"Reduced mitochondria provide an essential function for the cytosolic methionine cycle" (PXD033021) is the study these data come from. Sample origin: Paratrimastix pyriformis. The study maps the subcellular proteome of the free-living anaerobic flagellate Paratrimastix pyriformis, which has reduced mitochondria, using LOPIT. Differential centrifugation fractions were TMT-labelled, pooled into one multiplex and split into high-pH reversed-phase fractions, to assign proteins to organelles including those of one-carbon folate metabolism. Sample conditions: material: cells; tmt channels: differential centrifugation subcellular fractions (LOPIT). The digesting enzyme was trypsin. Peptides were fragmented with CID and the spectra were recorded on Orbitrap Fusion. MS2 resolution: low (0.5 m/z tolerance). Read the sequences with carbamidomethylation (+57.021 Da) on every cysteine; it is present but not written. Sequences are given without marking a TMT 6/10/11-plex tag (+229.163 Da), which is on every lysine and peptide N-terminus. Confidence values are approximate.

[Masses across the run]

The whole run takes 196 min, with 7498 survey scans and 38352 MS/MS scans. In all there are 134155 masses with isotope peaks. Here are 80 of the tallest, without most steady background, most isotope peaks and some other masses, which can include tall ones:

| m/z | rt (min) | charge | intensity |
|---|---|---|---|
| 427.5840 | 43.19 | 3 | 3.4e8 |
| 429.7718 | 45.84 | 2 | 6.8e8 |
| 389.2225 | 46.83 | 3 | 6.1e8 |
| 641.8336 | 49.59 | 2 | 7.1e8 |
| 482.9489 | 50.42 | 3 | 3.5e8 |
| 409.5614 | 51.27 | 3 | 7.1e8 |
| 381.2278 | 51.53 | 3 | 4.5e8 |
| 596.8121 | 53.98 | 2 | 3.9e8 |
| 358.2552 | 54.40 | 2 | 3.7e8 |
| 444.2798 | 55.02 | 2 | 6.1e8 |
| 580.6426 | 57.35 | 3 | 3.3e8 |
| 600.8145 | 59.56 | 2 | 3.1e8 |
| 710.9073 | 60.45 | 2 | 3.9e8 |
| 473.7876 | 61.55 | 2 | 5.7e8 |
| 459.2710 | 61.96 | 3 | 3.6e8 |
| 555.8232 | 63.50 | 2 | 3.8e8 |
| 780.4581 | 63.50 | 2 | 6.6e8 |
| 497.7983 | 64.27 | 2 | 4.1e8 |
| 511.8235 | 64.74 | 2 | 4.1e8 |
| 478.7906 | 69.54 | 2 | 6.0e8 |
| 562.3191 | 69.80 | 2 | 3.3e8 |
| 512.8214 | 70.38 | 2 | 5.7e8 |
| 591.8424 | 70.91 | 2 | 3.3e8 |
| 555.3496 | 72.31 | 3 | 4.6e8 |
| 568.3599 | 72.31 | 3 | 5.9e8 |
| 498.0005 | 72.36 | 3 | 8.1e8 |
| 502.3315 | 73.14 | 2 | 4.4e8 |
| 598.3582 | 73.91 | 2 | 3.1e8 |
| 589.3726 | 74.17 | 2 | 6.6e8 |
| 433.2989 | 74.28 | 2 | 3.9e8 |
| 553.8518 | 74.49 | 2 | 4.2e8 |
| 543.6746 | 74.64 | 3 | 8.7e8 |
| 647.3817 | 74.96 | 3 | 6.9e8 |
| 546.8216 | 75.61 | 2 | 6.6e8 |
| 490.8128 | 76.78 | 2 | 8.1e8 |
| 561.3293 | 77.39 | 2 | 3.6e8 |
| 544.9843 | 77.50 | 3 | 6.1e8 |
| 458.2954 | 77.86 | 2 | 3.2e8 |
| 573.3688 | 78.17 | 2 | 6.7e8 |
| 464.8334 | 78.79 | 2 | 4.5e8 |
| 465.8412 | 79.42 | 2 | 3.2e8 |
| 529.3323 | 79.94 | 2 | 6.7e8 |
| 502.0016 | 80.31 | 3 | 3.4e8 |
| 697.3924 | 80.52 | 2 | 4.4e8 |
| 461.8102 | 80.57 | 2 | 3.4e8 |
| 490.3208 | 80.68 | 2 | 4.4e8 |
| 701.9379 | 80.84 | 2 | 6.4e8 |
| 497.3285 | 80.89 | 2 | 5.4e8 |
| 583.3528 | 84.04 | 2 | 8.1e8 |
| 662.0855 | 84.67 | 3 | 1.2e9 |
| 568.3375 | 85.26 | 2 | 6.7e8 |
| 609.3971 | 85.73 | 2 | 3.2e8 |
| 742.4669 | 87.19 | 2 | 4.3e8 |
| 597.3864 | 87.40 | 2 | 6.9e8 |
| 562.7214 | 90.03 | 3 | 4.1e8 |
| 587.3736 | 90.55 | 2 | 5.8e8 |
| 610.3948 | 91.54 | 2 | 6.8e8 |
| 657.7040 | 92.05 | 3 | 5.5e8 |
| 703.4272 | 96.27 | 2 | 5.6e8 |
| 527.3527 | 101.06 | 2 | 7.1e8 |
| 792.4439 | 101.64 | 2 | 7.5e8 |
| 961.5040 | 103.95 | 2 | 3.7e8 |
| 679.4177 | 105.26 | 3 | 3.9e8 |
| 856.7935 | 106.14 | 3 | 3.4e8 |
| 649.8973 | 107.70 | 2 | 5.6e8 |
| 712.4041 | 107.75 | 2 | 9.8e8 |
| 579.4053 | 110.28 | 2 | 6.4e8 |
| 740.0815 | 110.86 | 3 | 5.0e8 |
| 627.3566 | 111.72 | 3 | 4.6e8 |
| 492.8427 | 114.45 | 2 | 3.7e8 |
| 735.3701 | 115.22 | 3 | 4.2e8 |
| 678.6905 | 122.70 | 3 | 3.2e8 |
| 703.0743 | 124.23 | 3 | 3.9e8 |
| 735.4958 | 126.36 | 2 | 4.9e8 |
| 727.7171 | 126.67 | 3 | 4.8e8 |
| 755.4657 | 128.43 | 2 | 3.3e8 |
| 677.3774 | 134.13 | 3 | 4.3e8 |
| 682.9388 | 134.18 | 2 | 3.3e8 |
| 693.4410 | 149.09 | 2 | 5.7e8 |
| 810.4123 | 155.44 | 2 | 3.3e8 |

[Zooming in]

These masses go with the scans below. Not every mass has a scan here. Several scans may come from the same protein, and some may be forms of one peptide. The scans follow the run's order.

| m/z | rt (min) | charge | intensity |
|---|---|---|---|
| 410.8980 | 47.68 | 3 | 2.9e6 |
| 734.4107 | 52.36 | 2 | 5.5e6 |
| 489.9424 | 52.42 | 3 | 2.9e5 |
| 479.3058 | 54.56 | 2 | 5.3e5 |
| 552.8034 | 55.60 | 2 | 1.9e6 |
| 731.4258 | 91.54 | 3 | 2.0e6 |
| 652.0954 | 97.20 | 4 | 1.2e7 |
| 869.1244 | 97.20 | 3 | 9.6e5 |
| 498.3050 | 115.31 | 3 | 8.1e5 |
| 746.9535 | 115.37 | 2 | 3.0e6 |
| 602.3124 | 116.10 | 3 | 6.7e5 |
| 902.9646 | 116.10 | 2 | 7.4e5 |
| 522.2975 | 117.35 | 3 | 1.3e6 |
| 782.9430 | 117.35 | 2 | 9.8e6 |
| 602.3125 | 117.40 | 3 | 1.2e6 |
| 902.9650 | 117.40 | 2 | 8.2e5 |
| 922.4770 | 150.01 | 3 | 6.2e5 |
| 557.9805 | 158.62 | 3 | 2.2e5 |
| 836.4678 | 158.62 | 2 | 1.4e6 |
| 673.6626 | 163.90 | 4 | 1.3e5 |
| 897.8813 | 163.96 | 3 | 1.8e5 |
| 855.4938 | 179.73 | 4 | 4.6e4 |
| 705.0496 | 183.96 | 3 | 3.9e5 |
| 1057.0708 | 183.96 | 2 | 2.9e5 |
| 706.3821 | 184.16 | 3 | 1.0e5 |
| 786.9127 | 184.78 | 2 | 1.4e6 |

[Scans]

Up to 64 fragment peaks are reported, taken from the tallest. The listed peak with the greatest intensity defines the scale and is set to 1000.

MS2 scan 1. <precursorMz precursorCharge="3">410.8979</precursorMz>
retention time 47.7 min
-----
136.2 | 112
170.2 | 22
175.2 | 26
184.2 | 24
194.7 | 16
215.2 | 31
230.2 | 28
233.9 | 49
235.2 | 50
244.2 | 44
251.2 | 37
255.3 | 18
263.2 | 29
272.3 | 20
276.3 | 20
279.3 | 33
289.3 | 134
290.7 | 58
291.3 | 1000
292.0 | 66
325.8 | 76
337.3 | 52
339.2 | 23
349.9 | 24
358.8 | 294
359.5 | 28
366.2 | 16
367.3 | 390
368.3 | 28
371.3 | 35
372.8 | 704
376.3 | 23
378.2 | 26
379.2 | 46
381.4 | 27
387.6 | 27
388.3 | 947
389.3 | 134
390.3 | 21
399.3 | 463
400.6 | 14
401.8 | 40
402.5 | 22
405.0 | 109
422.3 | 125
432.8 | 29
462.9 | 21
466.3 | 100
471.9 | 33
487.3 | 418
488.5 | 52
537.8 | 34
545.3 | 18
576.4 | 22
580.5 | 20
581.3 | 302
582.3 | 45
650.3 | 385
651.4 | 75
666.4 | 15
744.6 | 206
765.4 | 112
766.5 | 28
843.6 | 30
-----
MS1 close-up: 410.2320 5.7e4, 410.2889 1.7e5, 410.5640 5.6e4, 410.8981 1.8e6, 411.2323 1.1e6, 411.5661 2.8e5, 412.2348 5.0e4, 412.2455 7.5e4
Best candidate: no confident match

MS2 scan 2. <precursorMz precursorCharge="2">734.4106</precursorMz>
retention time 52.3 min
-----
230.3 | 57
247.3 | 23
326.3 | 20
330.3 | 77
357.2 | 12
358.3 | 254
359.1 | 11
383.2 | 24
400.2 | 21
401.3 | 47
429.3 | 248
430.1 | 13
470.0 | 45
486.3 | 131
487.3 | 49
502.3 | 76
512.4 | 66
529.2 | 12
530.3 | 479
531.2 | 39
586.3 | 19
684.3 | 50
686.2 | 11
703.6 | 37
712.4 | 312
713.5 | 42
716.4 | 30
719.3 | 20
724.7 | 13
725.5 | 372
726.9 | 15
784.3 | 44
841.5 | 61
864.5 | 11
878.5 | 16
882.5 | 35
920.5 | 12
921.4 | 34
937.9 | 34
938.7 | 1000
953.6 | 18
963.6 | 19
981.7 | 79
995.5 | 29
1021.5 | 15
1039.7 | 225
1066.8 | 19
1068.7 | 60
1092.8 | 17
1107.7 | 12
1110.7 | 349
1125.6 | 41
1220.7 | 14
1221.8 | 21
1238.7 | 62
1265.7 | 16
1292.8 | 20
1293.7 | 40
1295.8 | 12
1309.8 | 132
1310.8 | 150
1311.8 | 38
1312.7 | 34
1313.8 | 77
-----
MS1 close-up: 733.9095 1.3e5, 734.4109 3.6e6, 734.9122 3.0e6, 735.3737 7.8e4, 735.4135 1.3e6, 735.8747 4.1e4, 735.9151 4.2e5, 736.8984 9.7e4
Best candidate: QATPGPTVSGPAR
Probability: 0.99
Close rivals: nothing close
Ions assigned:
-----
230.3 | 57 = unassigned
247.3 | 23 = unassigned
326.3 | 20 = unassigned
330.3 | 77 = a1+
357.2 | 12 = unassigned
358.3 | 254 = b1+
359.1 | 11 = b1+ iso1
383.2 | 24 = y4-NH3+
400.2 | 21 = y4+
401.3 | 47 = a2+
429.3 | 248 = b2+
430.1 | 13 = b2+ iso1
470.0 | 45 = unassigned
486.3 | 131 = unassigned
487.3 | 49 = unassigned
502.3 | 76 = a3+
512.4 | 66 = b3-H2O+
529.2 | 12 = unassigned
530.3 | 479 = b3+
531.2 | 39 = b3+ iso1
586.3 | 19 = unassigned
684.3 | 50 = b5+
686.2 | 11 = unassigned
703.6 | 37 = unassigned
712.4 | 312 = unassigned
713.5 | 42 = unassigned
716.4 | 30 = unassigned
719.3 | 20 = unassigned
724.7 | 13 = unassigned
725.5 | 372 = precursor-H2O++
726.9 | 15 = unassigned
784.3 | 44 = y8+
841.5 | 61 = y9+
864.5 | 11 = unassigned
878.5 | 16 = unassigned
882.5 | 35 = b7+
920.5 | 12 = unassigned
921.4 | 34 = y10-NH3+
937.9 | 34 = unassigned
938.7 | 1000 = y10+
953.6 | 18 = unassigned
963.6 | 19 = unassigned
981.7 | 79 = b8+
995.5 | 29 = unassigned
1021.5 | 15 = unassigned
1039.7 | 225 = y11+
1066.8 | 19 = unassigned
1068.7 | 60 = b9+
1092.8 | 17 = unassigned
1107.7 | 12 = unassigned
1110.7 | 349 = y12+
1125.6 | 41 = b10+
1220.7 | 14 = unassigned
1221.8 | 21 = unassigned
1238.7 | 62 = unassigned
1265.7 | 16 = unassigned
1292.8 | 20 = unassigned
1293.7 | 40 = b12+
1295.8 | 12 = unassigned
1309.8 | 132 = unassigned
1310.8 | 150 = unassigned
1311.8 | 38 = unassigned
1312.7 | 34 = unassigned
1313.8 | 77 = unassigned
-----

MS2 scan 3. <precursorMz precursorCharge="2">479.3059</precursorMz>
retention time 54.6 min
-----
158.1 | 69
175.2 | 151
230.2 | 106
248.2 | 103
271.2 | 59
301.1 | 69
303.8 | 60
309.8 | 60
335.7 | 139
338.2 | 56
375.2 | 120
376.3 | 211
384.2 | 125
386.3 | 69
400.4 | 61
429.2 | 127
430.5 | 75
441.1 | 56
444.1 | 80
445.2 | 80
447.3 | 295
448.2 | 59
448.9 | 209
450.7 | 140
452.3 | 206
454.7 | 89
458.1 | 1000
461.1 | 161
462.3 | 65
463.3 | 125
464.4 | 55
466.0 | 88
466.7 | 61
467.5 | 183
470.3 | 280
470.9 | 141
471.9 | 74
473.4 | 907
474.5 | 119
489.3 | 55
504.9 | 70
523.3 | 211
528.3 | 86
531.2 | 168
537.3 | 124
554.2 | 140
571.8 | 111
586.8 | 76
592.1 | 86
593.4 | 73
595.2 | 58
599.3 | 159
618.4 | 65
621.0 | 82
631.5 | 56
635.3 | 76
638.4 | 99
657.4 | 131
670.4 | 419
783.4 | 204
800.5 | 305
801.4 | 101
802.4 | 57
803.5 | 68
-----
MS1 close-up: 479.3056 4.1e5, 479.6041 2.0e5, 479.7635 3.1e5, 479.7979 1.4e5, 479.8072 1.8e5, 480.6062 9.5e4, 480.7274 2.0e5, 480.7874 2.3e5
Best candidate: no peptide assigned

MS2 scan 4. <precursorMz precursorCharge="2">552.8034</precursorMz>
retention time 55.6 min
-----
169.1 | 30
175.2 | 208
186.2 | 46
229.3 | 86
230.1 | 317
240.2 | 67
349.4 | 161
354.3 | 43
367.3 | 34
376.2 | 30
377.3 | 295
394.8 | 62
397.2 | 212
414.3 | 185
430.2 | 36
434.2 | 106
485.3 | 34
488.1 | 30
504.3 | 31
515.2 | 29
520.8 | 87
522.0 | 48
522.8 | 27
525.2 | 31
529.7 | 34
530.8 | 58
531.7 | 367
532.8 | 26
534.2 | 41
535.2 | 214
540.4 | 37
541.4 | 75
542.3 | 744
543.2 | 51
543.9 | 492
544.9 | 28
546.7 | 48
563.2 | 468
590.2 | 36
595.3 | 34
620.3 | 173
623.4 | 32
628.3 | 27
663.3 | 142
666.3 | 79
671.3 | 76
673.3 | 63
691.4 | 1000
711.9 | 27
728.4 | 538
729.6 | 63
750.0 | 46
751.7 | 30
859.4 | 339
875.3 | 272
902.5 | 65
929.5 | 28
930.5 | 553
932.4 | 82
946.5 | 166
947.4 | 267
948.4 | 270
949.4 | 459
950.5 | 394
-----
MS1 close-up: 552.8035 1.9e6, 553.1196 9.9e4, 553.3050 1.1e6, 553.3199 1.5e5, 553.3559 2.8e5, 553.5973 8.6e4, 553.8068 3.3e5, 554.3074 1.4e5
Best candidate: FGEGAPAAR
Probability: 0.99
Close rivals: nothing close
Ions assigned:
-----
169.1 | 30 = unassigned
175.2 | 208 = y1+
186.2 | 46 = unassigned
229.3 | 86 = unassigned
230.1 | 317 = unassigned
240.2 | 67 = unassigned
349.4 | 161 = a1+
354.3 | 43 = unassigned
367.3 | 34 = unassigned
376.2 | 30 = unassigned
377.3 | 295 = b1+
394.8 | 62 = unassigned
397.2 | 212 = y4-NH3+
414.3 | 185 = y4+
430.2 | 36 = unassigned
434.2 | 106 = b2+
485.3 | 34 = y5+
488.1 | 30 = unassigned
504.3 | 31 = unassigned
515.2 | 29 = unassigned
520.8 | 87 = unassigned
522.0 | 48 = unassigned
522.8 | 27 = unassigned
525.2 | 31 = y6-NH3+
529.7 | 34 = unassigned
530.8 | 58 = unassigned
531.7 | 367 = unassigned
532.8 | 26 = unassigned
534.2 | 41 = unassigned
535.2 | 214 = a3+
540.4 | 37 = unassigned
541.4 | 75 = unassigned
542.3 | 744 = y6+
543.2 | 51 = y6+ iso1
543.9 | 492 = precursor-H2O++
544.9 | 28 = unassigned
546.7 | 48 = unassigned
563.2 | 468 = b3+
590.2 | 36 = unassigned
595.3 | 34 = unassigned
620.3 | 173 = b4+
623.4 | 32 = unassigned
628.3 | 27 = unassigned
663.3 | 142 = unassigned
666.3 | 79 = unassigned
671.3 | 76 = y7+
673.3 | 63 = b5-H2O+
691.4 | 1000 = b5+
711.9 | 27 = unassigned
728.4 | 538 = y8+
729.6 | 63 = unassigned
750.0 | 46 = unassigned
751.7 | 30 = unassigned
859.4 | 339 = b7+
875.3 | 272 = unassigned
902.5 | 65 = a8+
929.5 | 28 = unassigned
930.5 | 553 = b8+
932.4 | 82 = unassigned
946.5 | 166 = unassigned
947.4 | 267 = unassigned
948.4 | 270 = unassigned
949.4 | 459 = unassigned
950.5 | 394 = unassigned
-----

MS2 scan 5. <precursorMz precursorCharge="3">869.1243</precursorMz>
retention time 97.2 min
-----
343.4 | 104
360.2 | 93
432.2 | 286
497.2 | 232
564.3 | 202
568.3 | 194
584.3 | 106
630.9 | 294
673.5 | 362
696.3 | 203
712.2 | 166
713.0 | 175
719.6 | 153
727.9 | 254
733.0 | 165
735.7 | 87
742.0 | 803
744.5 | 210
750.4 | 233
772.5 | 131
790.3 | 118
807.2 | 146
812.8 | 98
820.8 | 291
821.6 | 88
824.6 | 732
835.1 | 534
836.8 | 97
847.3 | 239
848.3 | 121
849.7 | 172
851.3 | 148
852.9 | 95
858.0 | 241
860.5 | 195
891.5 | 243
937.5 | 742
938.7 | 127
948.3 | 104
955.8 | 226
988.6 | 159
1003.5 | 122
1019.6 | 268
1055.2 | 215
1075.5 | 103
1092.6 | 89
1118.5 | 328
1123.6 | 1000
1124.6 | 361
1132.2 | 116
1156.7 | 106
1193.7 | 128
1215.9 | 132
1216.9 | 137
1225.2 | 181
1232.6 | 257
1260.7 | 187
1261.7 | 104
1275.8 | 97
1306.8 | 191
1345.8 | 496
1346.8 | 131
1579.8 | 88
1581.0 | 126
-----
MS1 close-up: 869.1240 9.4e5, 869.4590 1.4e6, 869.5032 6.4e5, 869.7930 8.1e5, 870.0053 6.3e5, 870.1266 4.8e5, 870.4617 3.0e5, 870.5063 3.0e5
Best candidate: LIQQYQDNLHWIQQAHANR
Probability: 0.99
Close rivals: nothing close
Ions assigned:
-----
343.4 | 104 = b1+
360.2 | 93 = y3+
432.2 | 286 = unassigned
497.2 | 232 = y4+
564.3 | 202 = unassigned
568.3 | 194 = y5+
584.3 | 106 = b3+
630.9 | 294 = y10++
673.5 | 362 = b9++
696.3 | 203 = y6+
712.2 | 166 = unassigned
713.0 | 175 = unassigned
719.6 | 153 = unassigned
727.9 | 254 = unassigned
733.0 | 165 = b10-H2O++
735.7 | 87 = unassigned
742.0 | 803 = b10++
744.5 | 210 = y12++
750.4 | 233 = unassigned
772.5 | 131 = unassigned
790.3 | 118 = unassigned
807.2 | 146 = unassigned
812.8 | 98 = unassigned
820.8 | 291 = unassigned
821.6 | 88 = unassigned
824.6 | 732 = y7+
835.1 | 534 = b11++
836.8 | 97 = unassigned
847.3 | 239 = unassigned
848.3 | 121 = unassigned
849.7 | 172 = unassigned
851.3 | 148 = unassigned
852.9 | 95 = unassigned
858.0 | 241 = unassigned
860.5 | 195 = unassigned
891.5 | 243 = b12++
937.5 | 742 = y8+
938.7 | 127 = y8+ iso1
948.3 | 104 = unassigned
955.8 | 226 = b13++
988.6 | 159 = unassigned
1003.5 | 122 = b6+
1019.6 | 268 = b14++
1055.2 | 215 = b15++
1075.5 | 103 = y17++
1092.6 | 89 = unassigned
1118.5 | 328 = b7+
1123.6 | 1000 = y9+ or b16++
1124.6 | 361 = unassigned
1132.2 | 116 = y18++
1156.7 | 106 = unassigned
1193.7 | 128 = unassigned
1215.9 | 132 = unassigned
1216.9 | 137 = unassigned
1225.2 | 181 = unassigned
1232.6 | 257 = b8+
1260.7 | 187 = y10+
1261.7 | 104 = y10+ iso1
1275.8 | 97 = unassigned
1306.8 | 191 = unassigned
1345.8 | 496 = b9+
1346.8 | 131 = b9+ iso1
1579.8 | 88 = unassigned
1581.0 | 126 = unassigned
-----

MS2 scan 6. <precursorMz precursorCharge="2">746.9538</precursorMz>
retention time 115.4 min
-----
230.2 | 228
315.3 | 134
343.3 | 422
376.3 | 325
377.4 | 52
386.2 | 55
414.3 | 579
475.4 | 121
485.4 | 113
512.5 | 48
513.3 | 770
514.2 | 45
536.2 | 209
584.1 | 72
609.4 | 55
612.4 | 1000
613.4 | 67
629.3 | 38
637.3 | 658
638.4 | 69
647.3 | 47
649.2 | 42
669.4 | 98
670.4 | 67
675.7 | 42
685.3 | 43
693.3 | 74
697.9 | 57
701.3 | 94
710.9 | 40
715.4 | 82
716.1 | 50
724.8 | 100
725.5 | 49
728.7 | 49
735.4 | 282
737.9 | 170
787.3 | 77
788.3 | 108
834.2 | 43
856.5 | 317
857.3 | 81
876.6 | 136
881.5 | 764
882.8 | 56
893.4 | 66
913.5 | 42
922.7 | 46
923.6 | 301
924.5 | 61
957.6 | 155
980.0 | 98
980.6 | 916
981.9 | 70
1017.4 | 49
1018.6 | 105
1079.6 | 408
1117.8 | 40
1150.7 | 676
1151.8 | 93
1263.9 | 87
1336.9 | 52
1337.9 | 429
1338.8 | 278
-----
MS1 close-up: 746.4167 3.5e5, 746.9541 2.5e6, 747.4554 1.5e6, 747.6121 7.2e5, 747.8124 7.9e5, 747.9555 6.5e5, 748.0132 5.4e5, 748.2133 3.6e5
Best candidate: IAVVMITCK
Probability: 0.99
Close rivals: nothing close
Ions assigned:
-----
230.2 | 228 = unassigned
315.3 | 134 = a1+
343.3 | 422 = b1+
376.3 | 325 = y1+
377.4 | 52 = y1+ iso1
386.2 | 55 = a2+
414.3 | 579 = b2+
475.4 | 121 = unassigned
485.4 | 113 = a3+
512.5 | 48 = unassigned
513.3 | 770 = b3+
514.2 | 45 = b3+ iso1
536.2 | 209 = y2+
584.1 | 72 = unassigned
609.4 | 55 = unassigned
612.4 | 1000 = b4+
613.4 | 67 = b4+ iso1
629.3 | 38 = unassigned
637.3 | 658 = y3+
638.4 | 69 = y3+ iso1
647.3 | 47 = unassigned
649.2 | 42 = unassigned
669.4 | 98 = unassigned
670.4 | 67 = unassigned
675.7 | 42 = unassigned
685.3 | 43 = unassigned
693.3 | 74 = unassigned
697.9 | 57 = unassigned
701.3 | 94 = unassigned
710.9 | 40 = unassigned
715.4 | 82 = unassigned
716.1 | 50 = unassigned
724.8 | 100 = unassigned
725.5 | 49 = b5-H2O+
728.7 | 49 = unassigned
735.4 | 282 = unassigned
737.9 | 170 = precursor-H2O++
787.3 | 77 = unassigned
788.3 | 108 = unassigned
834.2 | 43 = unassigned
856.5 | 317 = b6+
857.3 | 81 = b6+ iso1
876.6 | 136 = unassigned
881.5 | 764 = y5+
882.8 | 56 = unassigned
893.4 | 66 = unassigned
913.5 | 42 = unassigned
922.7 | 46 = unassigned
923.6 | 301 = unassigned
924.5 | 61 = unassigned
957.6 | 155 = b7+
980.0 | 98 = unassigned
980.6 | 916 = y6+
981.9 | 70 = unassigned
1017.4 | 49 = unassigned
1018.6 | 105 = unassigned
1079.6 | 408 = y7+
1117.8 | 40 = unassigned
1150.7 | 676 = y8+
1151.8 | 93 = y8+ iso1
1263.9 | 87 = unassigned
1336.9 | 52 = unassigned
1337.9 | 429 = unassigned
1338.8 | 278 = unassigned
-----

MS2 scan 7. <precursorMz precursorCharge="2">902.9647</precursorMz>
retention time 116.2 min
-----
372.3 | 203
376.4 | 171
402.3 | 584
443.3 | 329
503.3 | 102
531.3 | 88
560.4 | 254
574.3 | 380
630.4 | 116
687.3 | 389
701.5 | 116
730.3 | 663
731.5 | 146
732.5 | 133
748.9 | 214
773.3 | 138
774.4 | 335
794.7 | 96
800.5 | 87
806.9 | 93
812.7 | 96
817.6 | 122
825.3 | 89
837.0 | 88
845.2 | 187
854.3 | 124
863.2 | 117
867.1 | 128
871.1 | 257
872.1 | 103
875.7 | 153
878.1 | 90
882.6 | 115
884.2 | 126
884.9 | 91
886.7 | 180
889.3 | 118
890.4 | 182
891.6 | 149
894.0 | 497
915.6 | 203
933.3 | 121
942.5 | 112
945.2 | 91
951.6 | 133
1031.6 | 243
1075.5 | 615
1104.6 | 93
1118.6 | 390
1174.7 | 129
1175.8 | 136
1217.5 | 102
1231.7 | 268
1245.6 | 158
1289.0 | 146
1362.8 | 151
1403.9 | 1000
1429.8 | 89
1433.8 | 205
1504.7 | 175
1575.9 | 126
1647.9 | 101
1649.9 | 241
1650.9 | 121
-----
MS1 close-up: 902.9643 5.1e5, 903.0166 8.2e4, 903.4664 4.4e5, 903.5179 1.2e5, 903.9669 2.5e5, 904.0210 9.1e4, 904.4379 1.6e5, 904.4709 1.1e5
Best candidate: AAAMLSWDVNN[Deamidated]GVAR
Probability: 0.98
Close rivals: nothing close
Ions assigned:
-----
372.3 | 203 = b2+
376.4 | 171 = unassigned
402.3 | 584 = y4+
443.3 | 329 = b3+
503.3 | 102 = unassigned
531.3 | 88 = unassigned
560.4 | 254 = unassigned
574.3 | 380 = b4+
630.4 | 116 = unassigned
687.3 | 389 = b5+
701.5 | 116 = unassigned
730.3 | 663 = y7+
731.5 | 146 = y7+ iso1
732.5 | 133 = unassigned
748.9 | 214 = unassigned
773.3 | 138 = unassigned
774.4 | 335 = b6+
794.7 | 96 = unassigned
800.5 | 87 = unassigned
806.9 | 93 = unassigned
812.7 | 96 = unassigned
817.6 | 122 = unassigned
825.3 | 89 = unassigned
837.0 | 88 = unassigned
845.2 | 187 = y8+
854.3 | 124 = unassigned
863.2 | 117 = unassigned
867.1 | 128 = unassigned
871.1 | 257 = unassigned
872.1 | 103 = unassigned
875.7 | 153 = unassigned
878.1 | 90 = unassigned
882.6 | 115 = unassigned
884.2 | 126 = unassigned
884.9 | 91 = unassigned
886.7 | 180 = unassigned
889.3 | 118 = unassigned
890.4 | 182 = unassigned
891.6 | 149 = unassigned
894.0 | 497 = precursor-H2O++
915.6 | 203 = unassigned
933.3 | 121 = unassigned
942.5 | 112 = b7-H2O+
945.2 | 91 = unassigned
951.6 | 133 = unassigned
1031.6 | 243 = y9+
1075.5 | 615 = b8+
1104.6 | 93 = unassigned
1118.6 | 390 = y10+
1174.7 | 129 = b9+
1175.8 | 136 = unassigned
1217.5 | 102 = unassigned
1231.7 | 268 = y11+
1245.6 | 158 = unassigned
1289.0 | 146 = unassigned
1362.8 | 151 = y12+
1403.9 | 1000 = b11+
1429.8 | 89 = unassigned
1433.8 | 205 = y13+
1504.7 | 175 = y14+
1575.9 | 126 = unassigned
1647.9 | 101 = unassigned
1649.9 | 241 = unassigned
1650.9 | 121 = unassigned
-----

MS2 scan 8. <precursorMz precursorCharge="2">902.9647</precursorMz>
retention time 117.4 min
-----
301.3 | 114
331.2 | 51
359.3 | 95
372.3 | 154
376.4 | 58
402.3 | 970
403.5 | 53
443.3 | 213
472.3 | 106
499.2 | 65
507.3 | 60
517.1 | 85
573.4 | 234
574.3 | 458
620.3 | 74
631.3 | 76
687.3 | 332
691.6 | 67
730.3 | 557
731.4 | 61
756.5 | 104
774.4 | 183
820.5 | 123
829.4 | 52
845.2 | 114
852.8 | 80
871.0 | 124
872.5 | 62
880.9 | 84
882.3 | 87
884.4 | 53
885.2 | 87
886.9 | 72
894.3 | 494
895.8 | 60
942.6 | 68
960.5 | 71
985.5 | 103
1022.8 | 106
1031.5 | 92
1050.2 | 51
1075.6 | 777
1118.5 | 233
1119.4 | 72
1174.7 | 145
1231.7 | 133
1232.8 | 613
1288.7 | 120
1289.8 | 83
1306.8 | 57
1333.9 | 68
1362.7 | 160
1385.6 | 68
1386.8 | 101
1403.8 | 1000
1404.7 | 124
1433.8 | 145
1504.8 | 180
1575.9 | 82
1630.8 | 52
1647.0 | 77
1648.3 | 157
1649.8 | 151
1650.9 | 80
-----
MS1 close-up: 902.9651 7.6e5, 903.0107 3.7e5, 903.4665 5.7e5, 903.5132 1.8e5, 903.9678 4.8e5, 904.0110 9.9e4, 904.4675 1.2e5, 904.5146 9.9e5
The same precursor as scan 7. Shared peaks include that scan's y4+, y7+, y9+, y10+, y11+, y12+, y13+ and y14+.
Best candidate: AAAMLSWDVNN[Deamidated]GVAR
Probability: 0.99
Close rivals: nothing close
Ions assigned:
-----
301.3 | 114 = b1+
331.2 | 51 = unassigned
359.3 | 95 = unassigned
372.3 | 154 = b2+
376.4 | 58 = unassigned
402.3 | 970 = y4+
403.5 | 53 = y4+ iso1
443.3 | 213 = b3+
472.3 | 106 = unassigned
499.2 | 65 = y5-H2O+
507.3 | 60 = y9-H2O++
517.1 | 85 = y5+
573.4 | 234 = unassigned
574.3 | 458 = b4+
620.3 | 74 = unassigned
631.3 | 76 = y6+
687.3 | 332 = b5+
691.6 | 67 = unassigned
730.3 | 557 = y7+
731.4 | 61 = y7+ iso1
756.5 | 104 = b6-H2O+
774.4 | 183 = b6+
820.5 | 123 = unassigned
829.4 | 52 = unassigned
845.2 | 114 = unassigned
852.8 | 80 = unassigned
871.0 | 124 = unassigned
872.5 | 62 = unassigned
880.9 | 84 = unassigned
882.3 | 87 = unassigned
884.4 | 53 = unassigned
885.2 | 87 = unassigned
886.9 | 72 = unassigned
894.3 | 494 = precursor-H2O++
895.8 | 60 = unassigned
942.6 | 68 = b7-H2O+
960.5 | 71 = b7+
985.5 | 103 = unassigned
1022.8 | 106 = unassigned
1031.5 | 92 = y9+
1050.2 | 51 = unassigned
1075.6 | 777 = b8+
1118.5 | 233 = y10+
1119.4 | 72 = y10+ iso1
1174.7 | 145 = b9+
1231.7 | 133 = y11+
1232.8 | 613 = unassigned
1288.7 | 120 = b10+
1289.8 | 83 = b10+ iso1
1306.8 | 57 = unassigned
1333.9 | 68 = unassigned
1362.7 | 160 = y12+
1385.6 | 68 = b11-H2O+
1386.8 | 101 = b11-NH3+
1403.8 | 1000 = b11+
1404.7 | 124 = b11+ iso1
1433.8 | 145 = y13+
1504.8 | 180 = y14+
1575.9 | 82 = unassigned
1630.8 | 52 = b14+
1647.0 | 77 = unassigned
1648.3 | 157 = unassigned
1649.8 | 151 = unassigned
1650.9 | 80 = unassigned
-----

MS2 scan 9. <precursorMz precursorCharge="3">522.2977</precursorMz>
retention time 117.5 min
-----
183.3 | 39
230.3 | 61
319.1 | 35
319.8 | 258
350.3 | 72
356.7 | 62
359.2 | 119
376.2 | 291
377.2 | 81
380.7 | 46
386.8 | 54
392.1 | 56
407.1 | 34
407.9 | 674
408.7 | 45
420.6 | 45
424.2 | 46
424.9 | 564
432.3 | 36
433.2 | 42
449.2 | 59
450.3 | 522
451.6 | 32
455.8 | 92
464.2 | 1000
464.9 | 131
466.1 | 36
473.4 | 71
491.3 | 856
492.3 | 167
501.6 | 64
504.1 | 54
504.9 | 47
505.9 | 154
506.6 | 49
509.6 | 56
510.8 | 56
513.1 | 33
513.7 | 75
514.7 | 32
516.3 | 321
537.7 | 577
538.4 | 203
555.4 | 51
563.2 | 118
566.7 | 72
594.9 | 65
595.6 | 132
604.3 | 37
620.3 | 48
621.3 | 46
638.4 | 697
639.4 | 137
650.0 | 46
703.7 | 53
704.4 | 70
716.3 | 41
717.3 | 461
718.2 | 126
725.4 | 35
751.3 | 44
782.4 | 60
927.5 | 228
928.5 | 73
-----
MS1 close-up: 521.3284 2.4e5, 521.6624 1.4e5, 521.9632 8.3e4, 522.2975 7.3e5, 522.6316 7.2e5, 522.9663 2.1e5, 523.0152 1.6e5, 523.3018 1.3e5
Best candidate: EFGPGPLFDK
Probability: 0.99
Close rivals: nothing close
Ions assigned:
-----
183.3 | 39 = unassigned
230.3 | 61 = unassigned
319.1 | 35 = unassigned
319.8 | 258 = y3++
350.3 | 72 = unassigned
356.7 | 62 = unassigned
359.2 | 119 = b1+ or b5++
376.2 | 291 = y1+
377.2 | 81 = y1+ iso1
380.7 | 46 = unassigned
386.8 | 54 = unassigned
392.1 | 56 = unassigned
407.1 | 34 = unassigned
407.9 | 674 = b6++
408.7 | 45 = unassigned
420.6 | 45 = unassigned
424.2 | 46 = unassigned
424.9 | 564 = y5++
432.3 | 36 = unassigned
433.2 | 42 = unassigned
449.2 | 59 = unassigned
450.3 | 522 = unassigned
451.6 | 32 = unassigned
455.8 | 92 = unassigned
464.2 | 1000 = b7++
464.9 | 131 = unassigned
466.1 | 36 = unassigned
473.4 | 71 = unassigned
491.3 | 856 = y2+
492.3 | 167 = y2+ iso1
501.6 | 64 = unassigned
504.1 | 54 = unassigned
504.9 | 47 = unassigned
505.9 | 154 = unassigned
506.6 | 49 = unassigned
509.6 | 56 = unassigned
510.8 | 56 = unassigned
513.1 | 33 = unassigned
513.7 | 75 = unassigned
514.7 | 32 = unassigned
516.3 | 321 = precursor-H2O+++
537.7 | 577 = b8++
538.4 | 203 = unassigned
555.4 | 51 = unassigned
563.2 | 118 = b3+
566.7 | 72 = unassigned
594.9 | 65 = unassigned
595.6 | 132 = b9++
604.3 | 37 = unassigned
620.3 | 48 = y3-H2O+
621.3 | 46 = unassigned
638.4 | 697 = y3+
639.4 | 137 = y3+ iso1
650.0 | 46 = unassigned
703.7 | 53 = unassigned
704.4 | 70 = unassigned
716.3 | 41 = unassigned
717.3 | 461 = b5+
718.2 | 126 = b5+ iso1
725.4 | 35 = unassigned
751.3 | 44 = y4+
782.4 | 60 = unassigned
927.5 | 228 = b7+
928.5 | 73 = b7+ iso1
-----

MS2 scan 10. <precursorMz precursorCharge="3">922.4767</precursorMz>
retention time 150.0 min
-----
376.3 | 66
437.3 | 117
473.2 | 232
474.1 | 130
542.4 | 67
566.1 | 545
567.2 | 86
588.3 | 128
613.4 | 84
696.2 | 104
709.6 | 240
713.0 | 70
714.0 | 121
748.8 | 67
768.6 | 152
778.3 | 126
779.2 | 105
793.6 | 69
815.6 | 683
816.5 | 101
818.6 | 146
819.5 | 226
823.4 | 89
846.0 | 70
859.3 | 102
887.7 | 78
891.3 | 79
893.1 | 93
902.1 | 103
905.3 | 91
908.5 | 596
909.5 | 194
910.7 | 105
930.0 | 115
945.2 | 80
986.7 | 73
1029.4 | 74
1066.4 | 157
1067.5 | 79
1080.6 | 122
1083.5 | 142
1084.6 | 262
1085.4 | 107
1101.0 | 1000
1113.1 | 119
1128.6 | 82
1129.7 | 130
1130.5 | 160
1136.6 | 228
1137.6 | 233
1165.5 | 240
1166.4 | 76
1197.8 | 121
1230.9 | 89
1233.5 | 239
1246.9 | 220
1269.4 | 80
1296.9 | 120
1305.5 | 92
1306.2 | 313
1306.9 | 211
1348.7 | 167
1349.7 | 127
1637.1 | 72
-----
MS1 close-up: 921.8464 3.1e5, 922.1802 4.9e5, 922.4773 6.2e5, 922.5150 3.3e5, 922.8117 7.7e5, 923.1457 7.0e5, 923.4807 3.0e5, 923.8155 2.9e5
Best candidate: AAGLATMIATMRPDIDNLDEYVR
Probability: 0.99
Close rivals: nothing close
Ions assigned:
-----
376.3 | 66 = unassigned
437.3 | 117 = y3+
473.2 | 232 = unassigned
474.1 | 130 = unassigned
542.4 | 67 = b4+
566.1 | 545 = y4+ or b10++
567.2 | 86 = unassigned
588.3 | 128 = unassigned
613.4 | 84 = b5+
696.2 | 104 = unassigned
709.6 | 240 = b12++
713.0 | 70 = unassigned
714.0 | 121 = unassigned
748.8 | 67 = b13-H2O++
768.6 | 152 = unassigned
778.3 | 126 = unassigned
779.2 | 105 = unassigned
793.6 | 69 = unassigned
815.6 | 683 = b14++
816.5 | 101 = unassigned
818.6 | 146 = y13++
819.5 | 226 = unassigned
823.4 | 89 = unassigned
846.0 | 70 = unassigned
859.3 | 102 = unassigned
887.7 | 78 = unassigned
891.3 | 79 = unassigned
893.1 | 93 = unassigned
902.1 | 103 = unassigned
905.3 | 91 = unassigned
908.5 | 596 = y7+
909.5 | 194 = y7+ iso1
910.7 | 105 = unassigned
930.0 | 115 = unassigned
945.2 | 80 = unassigned
986.7 | 73 = b17++
1029.4 | 74 = unassigned
1066.4 | 157 = unassigned
1067.5 | 79 = unassigned
1080.6 | 122 = unassigned
1083.5 | 142 = unassigned
1084.6 | 262 = unassigned
1085.4 | 107 = unassigned
1101.0 | 1000 = b19++
1113.1 | 119 = unassigned
1128.6 | 82 = unassigned
1129.7 | 130 = unassigned
1130.5 | 160 = b10+
1136.6 | 228 = y9+
1137.6 | 233 = unassigned
1165.5 | 240 = b20++
1166.4 | 76 = unassigned
1197.8 | 121 = y21++
1230.9 | 89 = unassigned
1233.5 | 239 = y10-H2O+ or y22++
1246.9 | 220 = b21++
1269.4 | 80 = unassigned
1296.9 | 120 = unassigned
1305.5 | 92 = unassigned
1306.2 | 313 = unassigned
1306.9 | 211 = unassigned
1348.7 | 167 = y11+
1349.7 | 127 = y11+ iso1
1637.1 | 72 = unassigned
-----

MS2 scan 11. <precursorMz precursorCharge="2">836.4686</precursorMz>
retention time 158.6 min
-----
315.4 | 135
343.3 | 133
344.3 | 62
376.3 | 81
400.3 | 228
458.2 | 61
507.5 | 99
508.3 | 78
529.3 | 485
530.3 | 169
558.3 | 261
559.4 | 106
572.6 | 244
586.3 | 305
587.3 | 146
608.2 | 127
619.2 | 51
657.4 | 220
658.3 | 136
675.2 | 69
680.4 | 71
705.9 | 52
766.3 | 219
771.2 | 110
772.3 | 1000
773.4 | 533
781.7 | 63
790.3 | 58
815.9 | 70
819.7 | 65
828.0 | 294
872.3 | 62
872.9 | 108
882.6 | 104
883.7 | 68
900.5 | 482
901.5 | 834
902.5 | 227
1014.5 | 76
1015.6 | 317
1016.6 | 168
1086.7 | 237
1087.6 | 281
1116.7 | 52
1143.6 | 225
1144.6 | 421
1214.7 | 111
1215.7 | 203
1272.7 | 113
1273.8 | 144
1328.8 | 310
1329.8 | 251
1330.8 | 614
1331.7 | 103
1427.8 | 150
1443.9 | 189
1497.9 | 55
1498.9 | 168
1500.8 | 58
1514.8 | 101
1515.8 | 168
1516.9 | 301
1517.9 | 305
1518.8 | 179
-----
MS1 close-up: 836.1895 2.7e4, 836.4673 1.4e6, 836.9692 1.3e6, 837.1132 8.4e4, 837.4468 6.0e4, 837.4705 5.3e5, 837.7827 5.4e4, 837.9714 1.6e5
Best candidate: LGWADELEALVAR
Probability: 0.99
Close rivals: nothing close
Ions assigned:
-----
315.4 | 135 = unassigned
343.3 | 133 = b1+
344.3 | 62 = unassigned
376.3 | 81 = unassigned
400.3 | 228 = b2+
458.2 | 61 = y4+
507.5 | 99 = unassigned
508.3 | 78 = unassigned
529.3 | 485 = y5+
530.3 | 169 = y5+ iso1
558.3 | 261 = a3+
559.4 | 106 = unassigned
572.6 | 244 = unassigned
586.3 | 305 = b3+
587.3 | 146 = b3+ iso1
608.2 | 127 = unassigned
619.2 | 51 = unassigned
657.4 | 220 = b4+
658.3 | 136 = unassigned
675.2 | 69 = unassigned
680.4 | 71 = unassigned
705.9 | 52 = unassigned
766.3 | 219 = unassigned
771.2 | 110 = unassigned
772.3 | 1000 = b5+
773.4 | 533 = b5+ iso1
781.7 | 63 = unassigned
790.3 | 58 = unassigned
815.9 | 70 = unassigned
819.7 | 65 = unassigned
828.0 | 294 = unassigned
872.3 | 62 = unassigned
872.9 | 108 = unassigned
882.6 | 104 = y8-H2O+
883.7 | 68 = y8-H2O+ iso1
900.5 | 482 = y8+
901.5 | 834 = b6+
902.5 | 227 = b6+ iso1
1014.5 | 76 = b7+
1015.6 | 317 = y9+
1016.6 | 168 = y9+ iso1
1086.7 | 237 = y10+
1087.6 | 281 = unassigned
1116.7 | 52 = unassigned
1143.6 | 225 = b8+
1144.6 | 421 = unassigned
1214.7 | 111 = b9+
1215.7 | 203 = unassigned
1272.7 | 113 = y11+
1273.8 | 144 = unassigned
1328.8 | 310 = unassigned
1329.8 | 251 = unassigned
1330.8 | 614 = unassigned
1331.7 | 103 = unassigned
1427.8 | 150 = unassigned
1443.9 | 189 = unassigned
1497.9 | 55 = b12+
1498.9 | 168 = unassigned
1500.8 | 58 = unassigned
1514.8 | 101 = unassigned
1515.8 | 168 = unassigned
1516.9 | 301 = unassigned
1517.9 | 305 = unassigned
1518.8 | 179 = unassigned
-----

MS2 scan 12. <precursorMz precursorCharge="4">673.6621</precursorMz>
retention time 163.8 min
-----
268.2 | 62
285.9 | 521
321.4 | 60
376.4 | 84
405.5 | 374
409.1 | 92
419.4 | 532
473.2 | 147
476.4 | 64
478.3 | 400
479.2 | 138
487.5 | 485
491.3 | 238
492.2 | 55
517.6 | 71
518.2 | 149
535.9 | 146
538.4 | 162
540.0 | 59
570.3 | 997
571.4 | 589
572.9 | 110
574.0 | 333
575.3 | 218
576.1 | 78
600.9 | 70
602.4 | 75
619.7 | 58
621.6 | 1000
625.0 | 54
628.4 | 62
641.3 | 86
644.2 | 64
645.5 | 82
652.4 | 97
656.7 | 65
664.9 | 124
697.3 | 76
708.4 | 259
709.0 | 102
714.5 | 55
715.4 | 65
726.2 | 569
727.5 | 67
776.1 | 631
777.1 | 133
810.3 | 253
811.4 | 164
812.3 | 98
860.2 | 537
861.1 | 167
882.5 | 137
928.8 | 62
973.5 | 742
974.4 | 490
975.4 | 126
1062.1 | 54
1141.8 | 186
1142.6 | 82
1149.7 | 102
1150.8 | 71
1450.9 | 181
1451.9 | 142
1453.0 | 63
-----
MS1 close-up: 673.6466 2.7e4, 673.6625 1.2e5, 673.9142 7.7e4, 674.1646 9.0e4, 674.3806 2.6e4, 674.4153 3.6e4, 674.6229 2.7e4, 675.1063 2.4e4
Best candidate: APIDALYPAPLVPPPLPVAPPK
Probability: 0.99
Close rivals: nothing close
Ions assigned:
-----
268.2 | 62 = unassigned
285.9 | 521 = y3++
321.4 | 60 = y4++
376.4 | 84 = y1+
405.5 | 374 = unassigned
409.1 | 92 = unassigned
419.4 | 532 = y6++
473.2 | 147 = y2+
476.4 | 64 = unassigned
478.3 | 400 = unassigned
479.2 | 138 = unassigned
487.5 | 485 = b7++
491.3 | 238 = unassigned
492.2 | 55 = unassigned
517.6 | 71 = unassigned
518.2 | 149 = unassigned
535.9 | 146 = b8++
538.4 | 162 = unassigned
540.0 | 59 = unassigned
570.3 | 997 = y3+
571.4 | 589 = unassigned
572.9 | 110 = y9++
574.0 | 333 = unassigned
575.3 | 218 = unassigned
576.1 | 78 = unassigned
600.9 | 70 = unassigned
602.4 | 75 = unassigned
619.7 | 58 = unassigned
621.6 | 1000 = y10++
625.0 | 54 = unassigned
628.4 | 62 = unassigned
641.3 | 86 = y4+
644.2 | 64 = unassigned
645.5 | 82 = unassigned
652.4 | 97 = unassigned
656.7 | 65 = unassigned
664.9 | 124 = unassigned
697.3 | 76 = b5+
708.4 | 259 = unassigned
709.0 | 102 = unassigned
714.5 | 55 = unassigned
715.4 | 65 = unassigned
726.2 | 569 = b12++
727.5 | 67 = y12++
776.1 | 631 = y13++
777.1 | 133 = unassigned
810.3 | 253 = b6+
811.4 | 164 = unassigned
812.3 | 98 = unassigned
860.2 | 537 = y15++
861.1 | 167 = unassigned
882.5 | 137 = unassigned
928.8 | 62 = unassigned
973.5 | 742 = b7+
974.4 | 490 = b7+ iso1
975.4 | 126 = unassigned
1062.1 | 54 = unassigned
1141.8 | 186 = b9+
1142.6 | 82 = b9+ iso1
1149.7 | 102 = b21-H2O++
1150.8 | 71 = unassigned
1450.9 | 181 = b12+
1451.9 | 142 = b12+ iso1
1453.0 | 63 = unassigned
-----

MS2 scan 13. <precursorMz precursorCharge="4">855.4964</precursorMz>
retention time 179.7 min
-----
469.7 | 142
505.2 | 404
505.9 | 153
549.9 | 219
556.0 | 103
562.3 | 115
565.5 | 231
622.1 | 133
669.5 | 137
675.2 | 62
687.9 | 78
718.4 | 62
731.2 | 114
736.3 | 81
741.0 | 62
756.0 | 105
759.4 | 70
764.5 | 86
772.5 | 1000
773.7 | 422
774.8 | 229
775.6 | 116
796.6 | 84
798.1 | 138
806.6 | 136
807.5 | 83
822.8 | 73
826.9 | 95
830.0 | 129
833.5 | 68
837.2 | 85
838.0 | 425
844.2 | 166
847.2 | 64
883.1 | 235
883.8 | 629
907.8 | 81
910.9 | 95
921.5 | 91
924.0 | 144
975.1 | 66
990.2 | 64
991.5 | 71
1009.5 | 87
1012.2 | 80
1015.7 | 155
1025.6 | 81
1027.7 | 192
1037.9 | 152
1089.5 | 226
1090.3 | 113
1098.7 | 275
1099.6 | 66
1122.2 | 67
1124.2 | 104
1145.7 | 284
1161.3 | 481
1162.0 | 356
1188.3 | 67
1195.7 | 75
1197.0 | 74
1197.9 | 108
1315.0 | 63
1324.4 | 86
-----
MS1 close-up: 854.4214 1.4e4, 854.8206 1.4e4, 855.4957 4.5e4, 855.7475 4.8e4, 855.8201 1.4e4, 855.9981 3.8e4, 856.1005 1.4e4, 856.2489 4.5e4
Best candidate: ALAALAESAAPYGIESFDAVLKPLWK
Probability: 0.99
Close rivals: nothing close
Ions assigned:
-----
469.7 | 142 = unassigned
505.2 | 404 = unassigned
505.9 | 153 = unassigned
549.9 | 219 = unassigned
556.0 | 103 = unassigned
562.3 | 115 = y2+
565.5 | 231 = y5++
622.1 | 133 = y6++
669.5 | 137 = b5+
675.2 | 62 = unassigned
687.9 | 78 = y14+++
718.4 | 62 = unassigned
731.2 | 114 = unassigned
736.3 | 81 = unassigned
741.0 | 62 = unassigned
756.0 | 105 = unassigned
759.4 | 70 = unassigned
764.5 | 86 = unassigned
772.5 | 1000 = y4+
773.7 | 422 = y4+ iso1
774.8 | 229 = unassigned
775.6 | 116 = unassigned
796.6 | 84 = unassigned
798.1 | 138 = unassigned
806.6 | 136 = unassigned
807.5 | 83 = unassigned
822.8 | 73 = unassigned
826.9 | 95 = unassigned
830.0 | 129 = unassigned
833.5 | 68 = unassigned
837.2 | 85 = unassigned
838.0 | 425 = y10++
844.2 | 166 = unassigned
847.2 | 64 = unassigned
883.1 | 235 = unassigned
883.8 | 629 = unassigned
907.8 | 81 = unassigned
910.9 | 95 = unassigned
921.5 | 91 = unassigned
924.0 | 144 = unassigned
975.1 | 66 = unassigned
990.2 | 64 = unassigned
991.5 | 71 = unassigned
1009.5 | 87 = unassigned
1012.2 | 80 = unassigned
1015.7 | 155 = unassigned
1025.6 | 81 = unassigned
1027.7 | 192 = b9+
1037.9 | 152 = unassigned
1089.5 | 226 = b20++
1090.3 | 113 = unassigned
1098.7 | 275 = b10+
1099.6 | 66 = b10+ iso1
1122.2 | 67 = unassigned
1124.2 | 104 = unassigned
1145.7 | 284 = b21++
1161.3 | 481 = y16++
1162.0 | 356 = unassigned
1188.3 | 67 = unassigned
1195.7 | 75 = b11+
1197.0 | 74 = y17++
1197.9 | 108 = unassigned
1315.0 | 63 = unassigned
1324.4 | 86 = b22++
-----

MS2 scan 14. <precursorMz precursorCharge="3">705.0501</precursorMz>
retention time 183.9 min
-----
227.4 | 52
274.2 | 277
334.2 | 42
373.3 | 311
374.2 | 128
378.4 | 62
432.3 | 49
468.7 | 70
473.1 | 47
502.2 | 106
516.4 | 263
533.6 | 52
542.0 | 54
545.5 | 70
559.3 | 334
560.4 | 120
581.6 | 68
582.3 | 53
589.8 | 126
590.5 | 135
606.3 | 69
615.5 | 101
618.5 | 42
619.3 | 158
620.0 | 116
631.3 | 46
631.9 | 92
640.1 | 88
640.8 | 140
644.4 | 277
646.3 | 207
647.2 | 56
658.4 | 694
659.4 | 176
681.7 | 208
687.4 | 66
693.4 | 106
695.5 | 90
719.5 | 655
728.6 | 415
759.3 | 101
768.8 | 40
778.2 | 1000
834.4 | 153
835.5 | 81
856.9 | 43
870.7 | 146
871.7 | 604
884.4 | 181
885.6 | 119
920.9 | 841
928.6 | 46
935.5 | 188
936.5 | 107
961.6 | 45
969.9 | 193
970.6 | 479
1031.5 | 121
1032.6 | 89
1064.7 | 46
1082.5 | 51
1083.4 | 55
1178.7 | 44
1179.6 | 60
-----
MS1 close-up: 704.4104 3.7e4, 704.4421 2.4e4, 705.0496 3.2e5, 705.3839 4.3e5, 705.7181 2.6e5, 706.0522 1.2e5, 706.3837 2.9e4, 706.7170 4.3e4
Best candidate: SDILPEFFTQFWVVR
Probability: 0.99
Close rivals: nothing close
Ions assigned:
-----
227.4 | 52 = unassigned
274.2 | 277 = y2+
334.2 | 42 = unassigned
373.3 | 311 = y3+
374.2 | 128 = unassigned
378.4 | 62 = unassigned
432.3 | 49 = b2+
468.7 | 70 = y7++
473.1 | 47 = unassigned
502.2 | 106 = unassigned
516.4 | 263 = b7++
533.6 | 52 = unassigned
542.0 | 54 = y8++
545.5 | 70 = unassigned
559.3 | 334 = y4+
560.4 | 120 = y4+ iso1
581.6 | 68 = unassigned
582.3 | 53 = unassigned
589.8 | 126 = b8++
590.5 | 135 = unassigned
606.3 | 69 = y9-H2O++
615.5 | 101 = y9++
618.5 | 42 = unassigned
619.3 | 158 = unassigned
620.0 | 116 = unassigned
631.3 | 46 = unassigned
631.9 | 92 = unassigned
640.1 | 88 = unassigned
640.8 | 140 = b9++
644.4 | 277 = unassigned
646.3 | 207 = unassigned
647.2 | 56 = unassigned
658.4 | 694 = b4+
659.4 | 176 = b4+ iso1
681.7 | 208 = unassigned
687.4 | 66 = unassigned
693.4 | 106 = unassigned
695.5 | 90 = b10-H2O++
719.5 | 655 = y11-H2O++
728.6 | 415 = y11++
759.3 | 101 = unassigned
768.8 | 40 = b11-H2O++
778.2 | 1000 = b11++
834.4 | 153 = y6+
835.5 | 81 = y6+ iso1
856.9 | 43 = unassigned
870.7 | 146 = unassigned
871.7 | 604 = unassigned
884.4 | 181 = b6+
885.6 | 119 = unassigned
920.9 | 841 = b13++
928.6 | 46 = unassigned
935.5 | 188 = y7+
936.5 | 107 = y7+ iso1
961.6 | 45 = unassigned
969.9 | 193 = b14++
970.6 | 479 = unassigned
1031.5 | 121 = b7+
1032.6 | 89 = b7+ iso1
1064.7 | 46 = unassigned
1082.5 | 51 = y8+
1083.4 | 55 = unassigned
1178.7 | 44 = b8+
1179.6 | 60 = unassigned
-----

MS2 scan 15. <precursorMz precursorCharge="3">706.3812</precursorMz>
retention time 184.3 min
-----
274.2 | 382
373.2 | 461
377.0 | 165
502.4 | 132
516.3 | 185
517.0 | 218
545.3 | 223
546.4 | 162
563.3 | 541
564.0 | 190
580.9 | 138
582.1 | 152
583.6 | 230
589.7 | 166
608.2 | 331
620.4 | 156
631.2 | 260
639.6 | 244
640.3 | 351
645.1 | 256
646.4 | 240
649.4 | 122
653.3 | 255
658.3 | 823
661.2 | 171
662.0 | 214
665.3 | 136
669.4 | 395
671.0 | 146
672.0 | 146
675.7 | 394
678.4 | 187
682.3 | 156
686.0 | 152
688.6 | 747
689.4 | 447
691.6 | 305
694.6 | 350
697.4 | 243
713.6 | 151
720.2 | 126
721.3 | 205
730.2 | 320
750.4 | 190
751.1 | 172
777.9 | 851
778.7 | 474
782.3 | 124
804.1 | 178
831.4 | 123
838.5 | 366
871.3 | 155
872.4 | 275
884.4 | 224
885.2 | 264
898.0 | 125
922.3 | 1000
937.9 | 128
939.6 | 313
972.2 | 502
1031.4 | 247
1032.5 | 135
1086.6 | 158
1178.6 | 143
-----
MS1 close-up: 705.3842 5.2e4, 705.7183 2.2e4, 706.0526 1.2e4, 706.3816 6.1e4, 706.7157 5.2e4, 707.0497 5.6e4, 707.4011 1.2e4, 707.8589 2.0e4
Relative to scan 14, this peptide measures about 3.99 Da heavier. Recurring here: that scan's b7+, b7++, b8+, b8++, b9++, b11++, y2+ and y3+. Moved by the same mass, divided by the ion's charge: scan 14's b14++ to 972.2, y4+ to 563.3, y6+ to 838.5, y7+ to 939.6, y8+ to 1086.6.
Best candidate: SDILPEFFTQFW[Trp->Kynurenin]VVR
Probability: 0.90
Close rivals: nothing close
Ions assigned:
-----
274.2 | 382 = y2+
373.2 | 461 = y3+
377.0 | 165 = unassigned
502.4 | 132 = unassigned
516.3 | 185 = b7++
517.0 | 218 = unassigned
545.3 | 223 = b3+
546.4 | 162 = unassigned
563.3 | 541 = y4+
564.0 | 190 = unassigned
580.9 | 138 = b8-H2O++
582.1 | 152 = unassigned
583.6 | 230 = unassigned
589.7 | 166 = b8++
608.2 | 331 = unassigned
620.4 | 156 = unassigned
631.2 | 260 = unassigned
639.6 | 244 = unassigned
640.3 | 351 = b9++
645.1 | 256 = unassigned
646.4 | 240 = unassigned
649.4 | 122 = unassigned
653.3 | 255 = unassigned
658.3 | 823 = b4+
661.2 | 171 = unassigned
662.0 | 214 = unassigned
665.3 | 136 = unassigned
669.4 | 395 = unassigned
671.0 | 146 = unassigned
672.0 | 146 = unassigned
675.7 | 394 = unassigned
678.4 | 187 = unassigned
682.3 | 156 = y10++
686.0 | 152 = unassigned
688.6 | 747 = unassigned
689.4 | 447 = unassigned
691.6 | 305 = unassigned
694.6 | 350 = unassigned
697.4 | 243 = unassigned
713.6 | 151 = unassigned
720.2 | 126 = unassigned
721.3 | 205 = unassigned
730.2 | 320 = y11++
750.4 | 190 = unassigned
751.1 | 172 = unassigned
777.9 | 851 = b11++
778.7 | 474 = unassigned
782.3 | 124 = unassigned
804.1 | 178 = unassigned
831.4 | 123 = unassigned
838.5 | 366 = y6+
871.3 | 155 = unassigned
872.4 | 275 = unassigned
884.4 | 224 = b6+
885.2 | 264 = unassigned
898.0 | 125 = unassigned
922.3 | 1000 = b13++
937.9 | 128 = unassigned
939.6 | 313 = y7+
972.2 | 502 = b14++
1031.4 | 247 = b7+
1032.5 | 135 = b7+ iso1
1086.6 | 158 = y8+
1178.6 | 143 = b8+
-----

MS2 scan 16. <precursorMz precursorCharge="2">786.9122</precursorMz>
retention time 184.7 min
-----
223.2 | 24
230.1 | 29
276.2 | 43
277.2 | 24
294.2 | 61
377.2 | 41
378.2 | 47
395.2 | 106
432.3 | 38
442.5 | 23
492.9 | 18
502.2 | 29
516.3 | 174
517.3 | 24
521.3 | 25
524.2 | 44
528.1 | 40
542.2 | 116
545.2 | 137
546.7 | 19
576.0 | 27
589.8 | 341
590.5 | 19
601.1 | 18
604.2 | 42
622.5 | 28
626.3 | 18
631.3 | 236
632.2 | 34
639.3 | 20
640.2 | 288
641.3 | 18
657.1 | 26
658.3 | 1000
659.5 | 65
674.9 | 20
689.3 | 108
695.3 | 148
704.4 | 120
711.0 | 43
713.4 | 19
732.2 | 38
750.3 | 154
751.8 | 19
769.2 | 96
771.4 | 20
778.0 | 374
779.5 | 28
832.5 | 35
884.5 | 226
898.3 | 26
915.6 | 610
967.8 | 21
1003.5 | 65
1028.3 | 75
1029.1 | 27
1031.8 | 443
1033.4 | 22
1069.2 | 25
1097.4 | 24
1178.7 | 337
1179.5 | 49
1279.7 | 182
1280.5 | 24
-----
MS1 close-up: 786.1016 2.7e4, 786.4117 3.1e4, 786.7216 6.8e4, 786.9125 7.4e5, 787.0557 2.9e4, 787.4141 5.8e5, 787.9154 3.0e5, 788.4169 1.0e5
Against scan 14, the neutral mass is about 540.32 Da lighter. Shared peaks include scan 14's b2+, b4+, b6+, b7+ and b8+. Shifted by that mass: scan 14's y6+ to 294.2 (y2+ here), y7+ to 395.2 (y3+ here), y8+ to 542.2 (y4+ here).
Best candidate: SDILPEFFTQF
Probability: 0.99
Close rivals: nothing close
Ions assigned:
-----
223.2 | 24 = unassigned
230.1 | 29 = unassigned
276.2 | 43 = y2-H2O+
277.2 | 24 = unassigned
294.2 | 61 = y2+
377.2 | 41 = y3-H2O+
378.2 | 47 = y3-NH3+
395.2 | 106 = y3+
432.3 | 38 = b2+
442.5 | 23 = unassigned
492.9 | 18 = unassigned
502.2 | 29 = unassigned
516.3 | 174 = unassigned
517.3 | 24 = unassigned
521.3 | 25 = unassigned
524.2 | 44 = y4-H2O+
528.1 | 40 = unassigned
542.2 | 116 = y4+
545.2 | 137 = b3+
546.7 | 19 = unassigned
576.0 | 27 = unassigned
589.8 | 341 = unassigned
590.5 | 19 = unassigned
601.1 | 18 = unassigned
604.2 | 42 = unassigned
622.5 | 28 = unassigned
626.3 | 18 = unassigned
631.3 | 236 = unassigned
632.2 | 34 = unassigned
639.3 | 20 = unassigned
640.2 | 288 = b4-H2O+
641.3 | 18 = b4-H2O+ iso1
657.1 | 26 = unassigned
658.3 | 1000 = b4+
659.5 | 65 = unassigned
674.9 | 20 = unassigned
689.3 | 108 = y5+
695.3 | 148 = unassigned
704.4 | 120 = unassigned
711.0 | 43 = unassigned
713.4 | 19 = unassigned
732.2 | 38 = unassigned
750.3 | 154 = unassigned
751.8 | 19 = unassigned
769.2 | 96 = unassigned
771.4 | 20 = unassigned
778.0 | 374 = precursor-H2O++
779.5 | 28 = unassigned
832.5 | 35 = unassigned
884.5 | 226 = b6+
898.3 | 26 = unassigned
915.6 | 610 = y7+
967.8 | 21 = unassigned
1003.5 | 65 = unassigned
1028.3 | 75 = unassigned
1029.1 | 27 = unassigned
1031.8 | 443 = b7+
1033.4 | 22 = unassigned
1069.2 | 25 = unassigned
1097.4 | 24 = unassigned
1178.7 | 337 = b8+
1179.5 | 49 = b8+ iso1
1279.7 | 182 = b9+
1280.5 | 24 = b9+ iso1
-----

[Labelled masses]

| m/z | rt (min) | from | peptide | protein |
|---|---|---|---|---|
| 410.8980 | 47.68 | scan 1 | not assigned | - |
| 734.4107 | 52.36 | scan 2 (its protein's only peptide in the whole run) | QATPGPTVSGPAR | Nuclear pore complex protein Nup53 (A0ABQ8UN55) (rests on one peptide) |
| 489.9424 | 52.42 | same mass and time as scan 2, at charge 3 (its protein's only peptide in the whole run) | QATPGPTVSGPAR | Nuclear pore complex protein Nup53 (A0ABQ8UN55) (rests on one peptide) |
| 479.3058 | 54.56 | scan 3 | not assigned | - |
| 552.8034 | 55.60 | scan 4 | FGEGAPAAR | NAD-dependent protein deacetylase Sirt2 (A0ABQ8UTH4) |
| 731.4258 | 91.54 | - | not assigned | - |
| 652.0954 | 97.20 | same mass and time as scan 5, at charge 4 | LIQQYQDNLHWIQQAHANR | urocanate hydratase (A0ABQ8UQS3) |
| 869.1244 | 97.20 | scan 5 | LIQQYQDNLHWIQQAHANR | urocanate hydratase (A0ABQ8UQS3) |
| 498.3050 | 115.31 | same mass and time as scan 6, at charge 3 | IAVVMITCK | Splicing factor 3B subunit 1 (A0ABQ8UEZ7) |
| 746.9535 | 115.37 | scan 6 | IAVVMITCK | Splicing factor 3B subunit 1 (A0ABQ8UEZ7) |
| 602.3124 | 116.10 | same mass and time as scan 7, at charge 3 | AAAMLSWDVNN[Deamidated]GVAR | urocanate hydratase (A0ABQ8UQS3) |
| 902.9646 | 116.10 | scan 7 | AAAMLSWDVNN[Deamidated]GVAR | urocanate hydratase (A0ABQ8UQS3) |
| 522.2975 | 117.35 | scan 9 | EFGPGPLFDK | Splicing factor 3B subunit 1 (A0ABQ8UEZ7) |
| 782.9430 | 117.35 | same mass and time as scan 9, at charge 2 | EFGPGPLFDK | Splicing factor 3B subunit 1 (A0ABQ8UEZ7) |
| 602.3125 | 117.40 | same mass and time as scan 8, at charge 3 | AAAMLSWDVNN[Deamidated]GVAR | urocanate hydratase (A0ABQ8UQS3) |
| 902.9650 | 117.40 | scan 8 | AAAMLSWDVNN[Deamidated]GVAR | urocanate hydratase (A0ABQ8UQS3) |
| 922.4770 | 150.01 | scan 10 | AAGLATMIATMRPDIDNLDEYVR | Splicing factor 3B subunit 1 (A0ABQ8UEZ7) |
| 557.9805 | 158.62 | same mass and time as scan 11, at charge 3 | LGWADELEALVAR | NAD-dependent protein deacetylase Sirt2 (A0ABQ8UTH4) |
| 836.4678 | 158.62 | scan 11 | LGWADELEALVAR | NAD-dependent protein deacetylase Sirt2 (A0ABQ8UTH4) |
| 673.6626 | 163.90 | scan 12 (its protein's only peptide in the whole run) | APIDALYPAPLVPPPLPVAPPK | Uncharacterized protein (A0ABQ8U1M0) (rests on one peptide) |
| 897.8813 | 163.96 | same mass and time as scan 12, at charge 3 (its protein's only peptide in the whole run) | APIDALYPAPLVPPPLPVAPPK | Uncharacterized protein (A0ABQ8U1M0) (rests on one peptide) |
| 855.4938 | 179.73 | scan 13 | ALAALAESAAPYGIESFDAVLKPLWK | Splicing factor 3B subunit 1 (A0ABQ8UEZ7) |
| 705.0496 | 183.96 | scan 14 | SDILPEFFTQFWVVR | Splicing factor 3B subunit 1 (A0ABQ8UEZ7) |
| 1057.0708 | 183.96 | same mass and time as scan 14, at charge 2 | SDILPEFFTQFWVVR | Splicing factor 3B subunit 1 (A0ABQ8UEZ7) |
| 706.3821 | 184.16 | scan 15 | SDILPEFFTQFW[Trp->Kynurenin]VVR | Splicing factor 3B subunit 1 (A0ABQ8UEZ7) |
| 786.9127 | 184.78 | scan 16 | SDILPEFFTQF | Splicing factor 3B subunit 1 (A0ABQ8UEZ7) |

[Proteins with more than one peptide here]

- Scans 4 and 11: 2 peptides of NAD-dependent protein deacetylase Sirt2 (PAPYR_1070, A0ABQ8UTH4). These scans cover residues 101-109 and 418-430 of its 1387 residues.
- Scans 5, 7 and 8: 2 peptides of urocanate hydratase (PAPYR_5116, A0ABQ8UQS3). These scans cover residues 489-507 and 624-638 of its 679 residues.
- Scans 6, 9, 10, 13, 14, 15 and 16: 6 peptides of Splicing factor 3B subunit 1 (PAPYR_8984, A0ABQ8UEZ7). These scans cover residues 65-74, 143-165, 248-273, 348-362 and 512-520 of its 858 residues.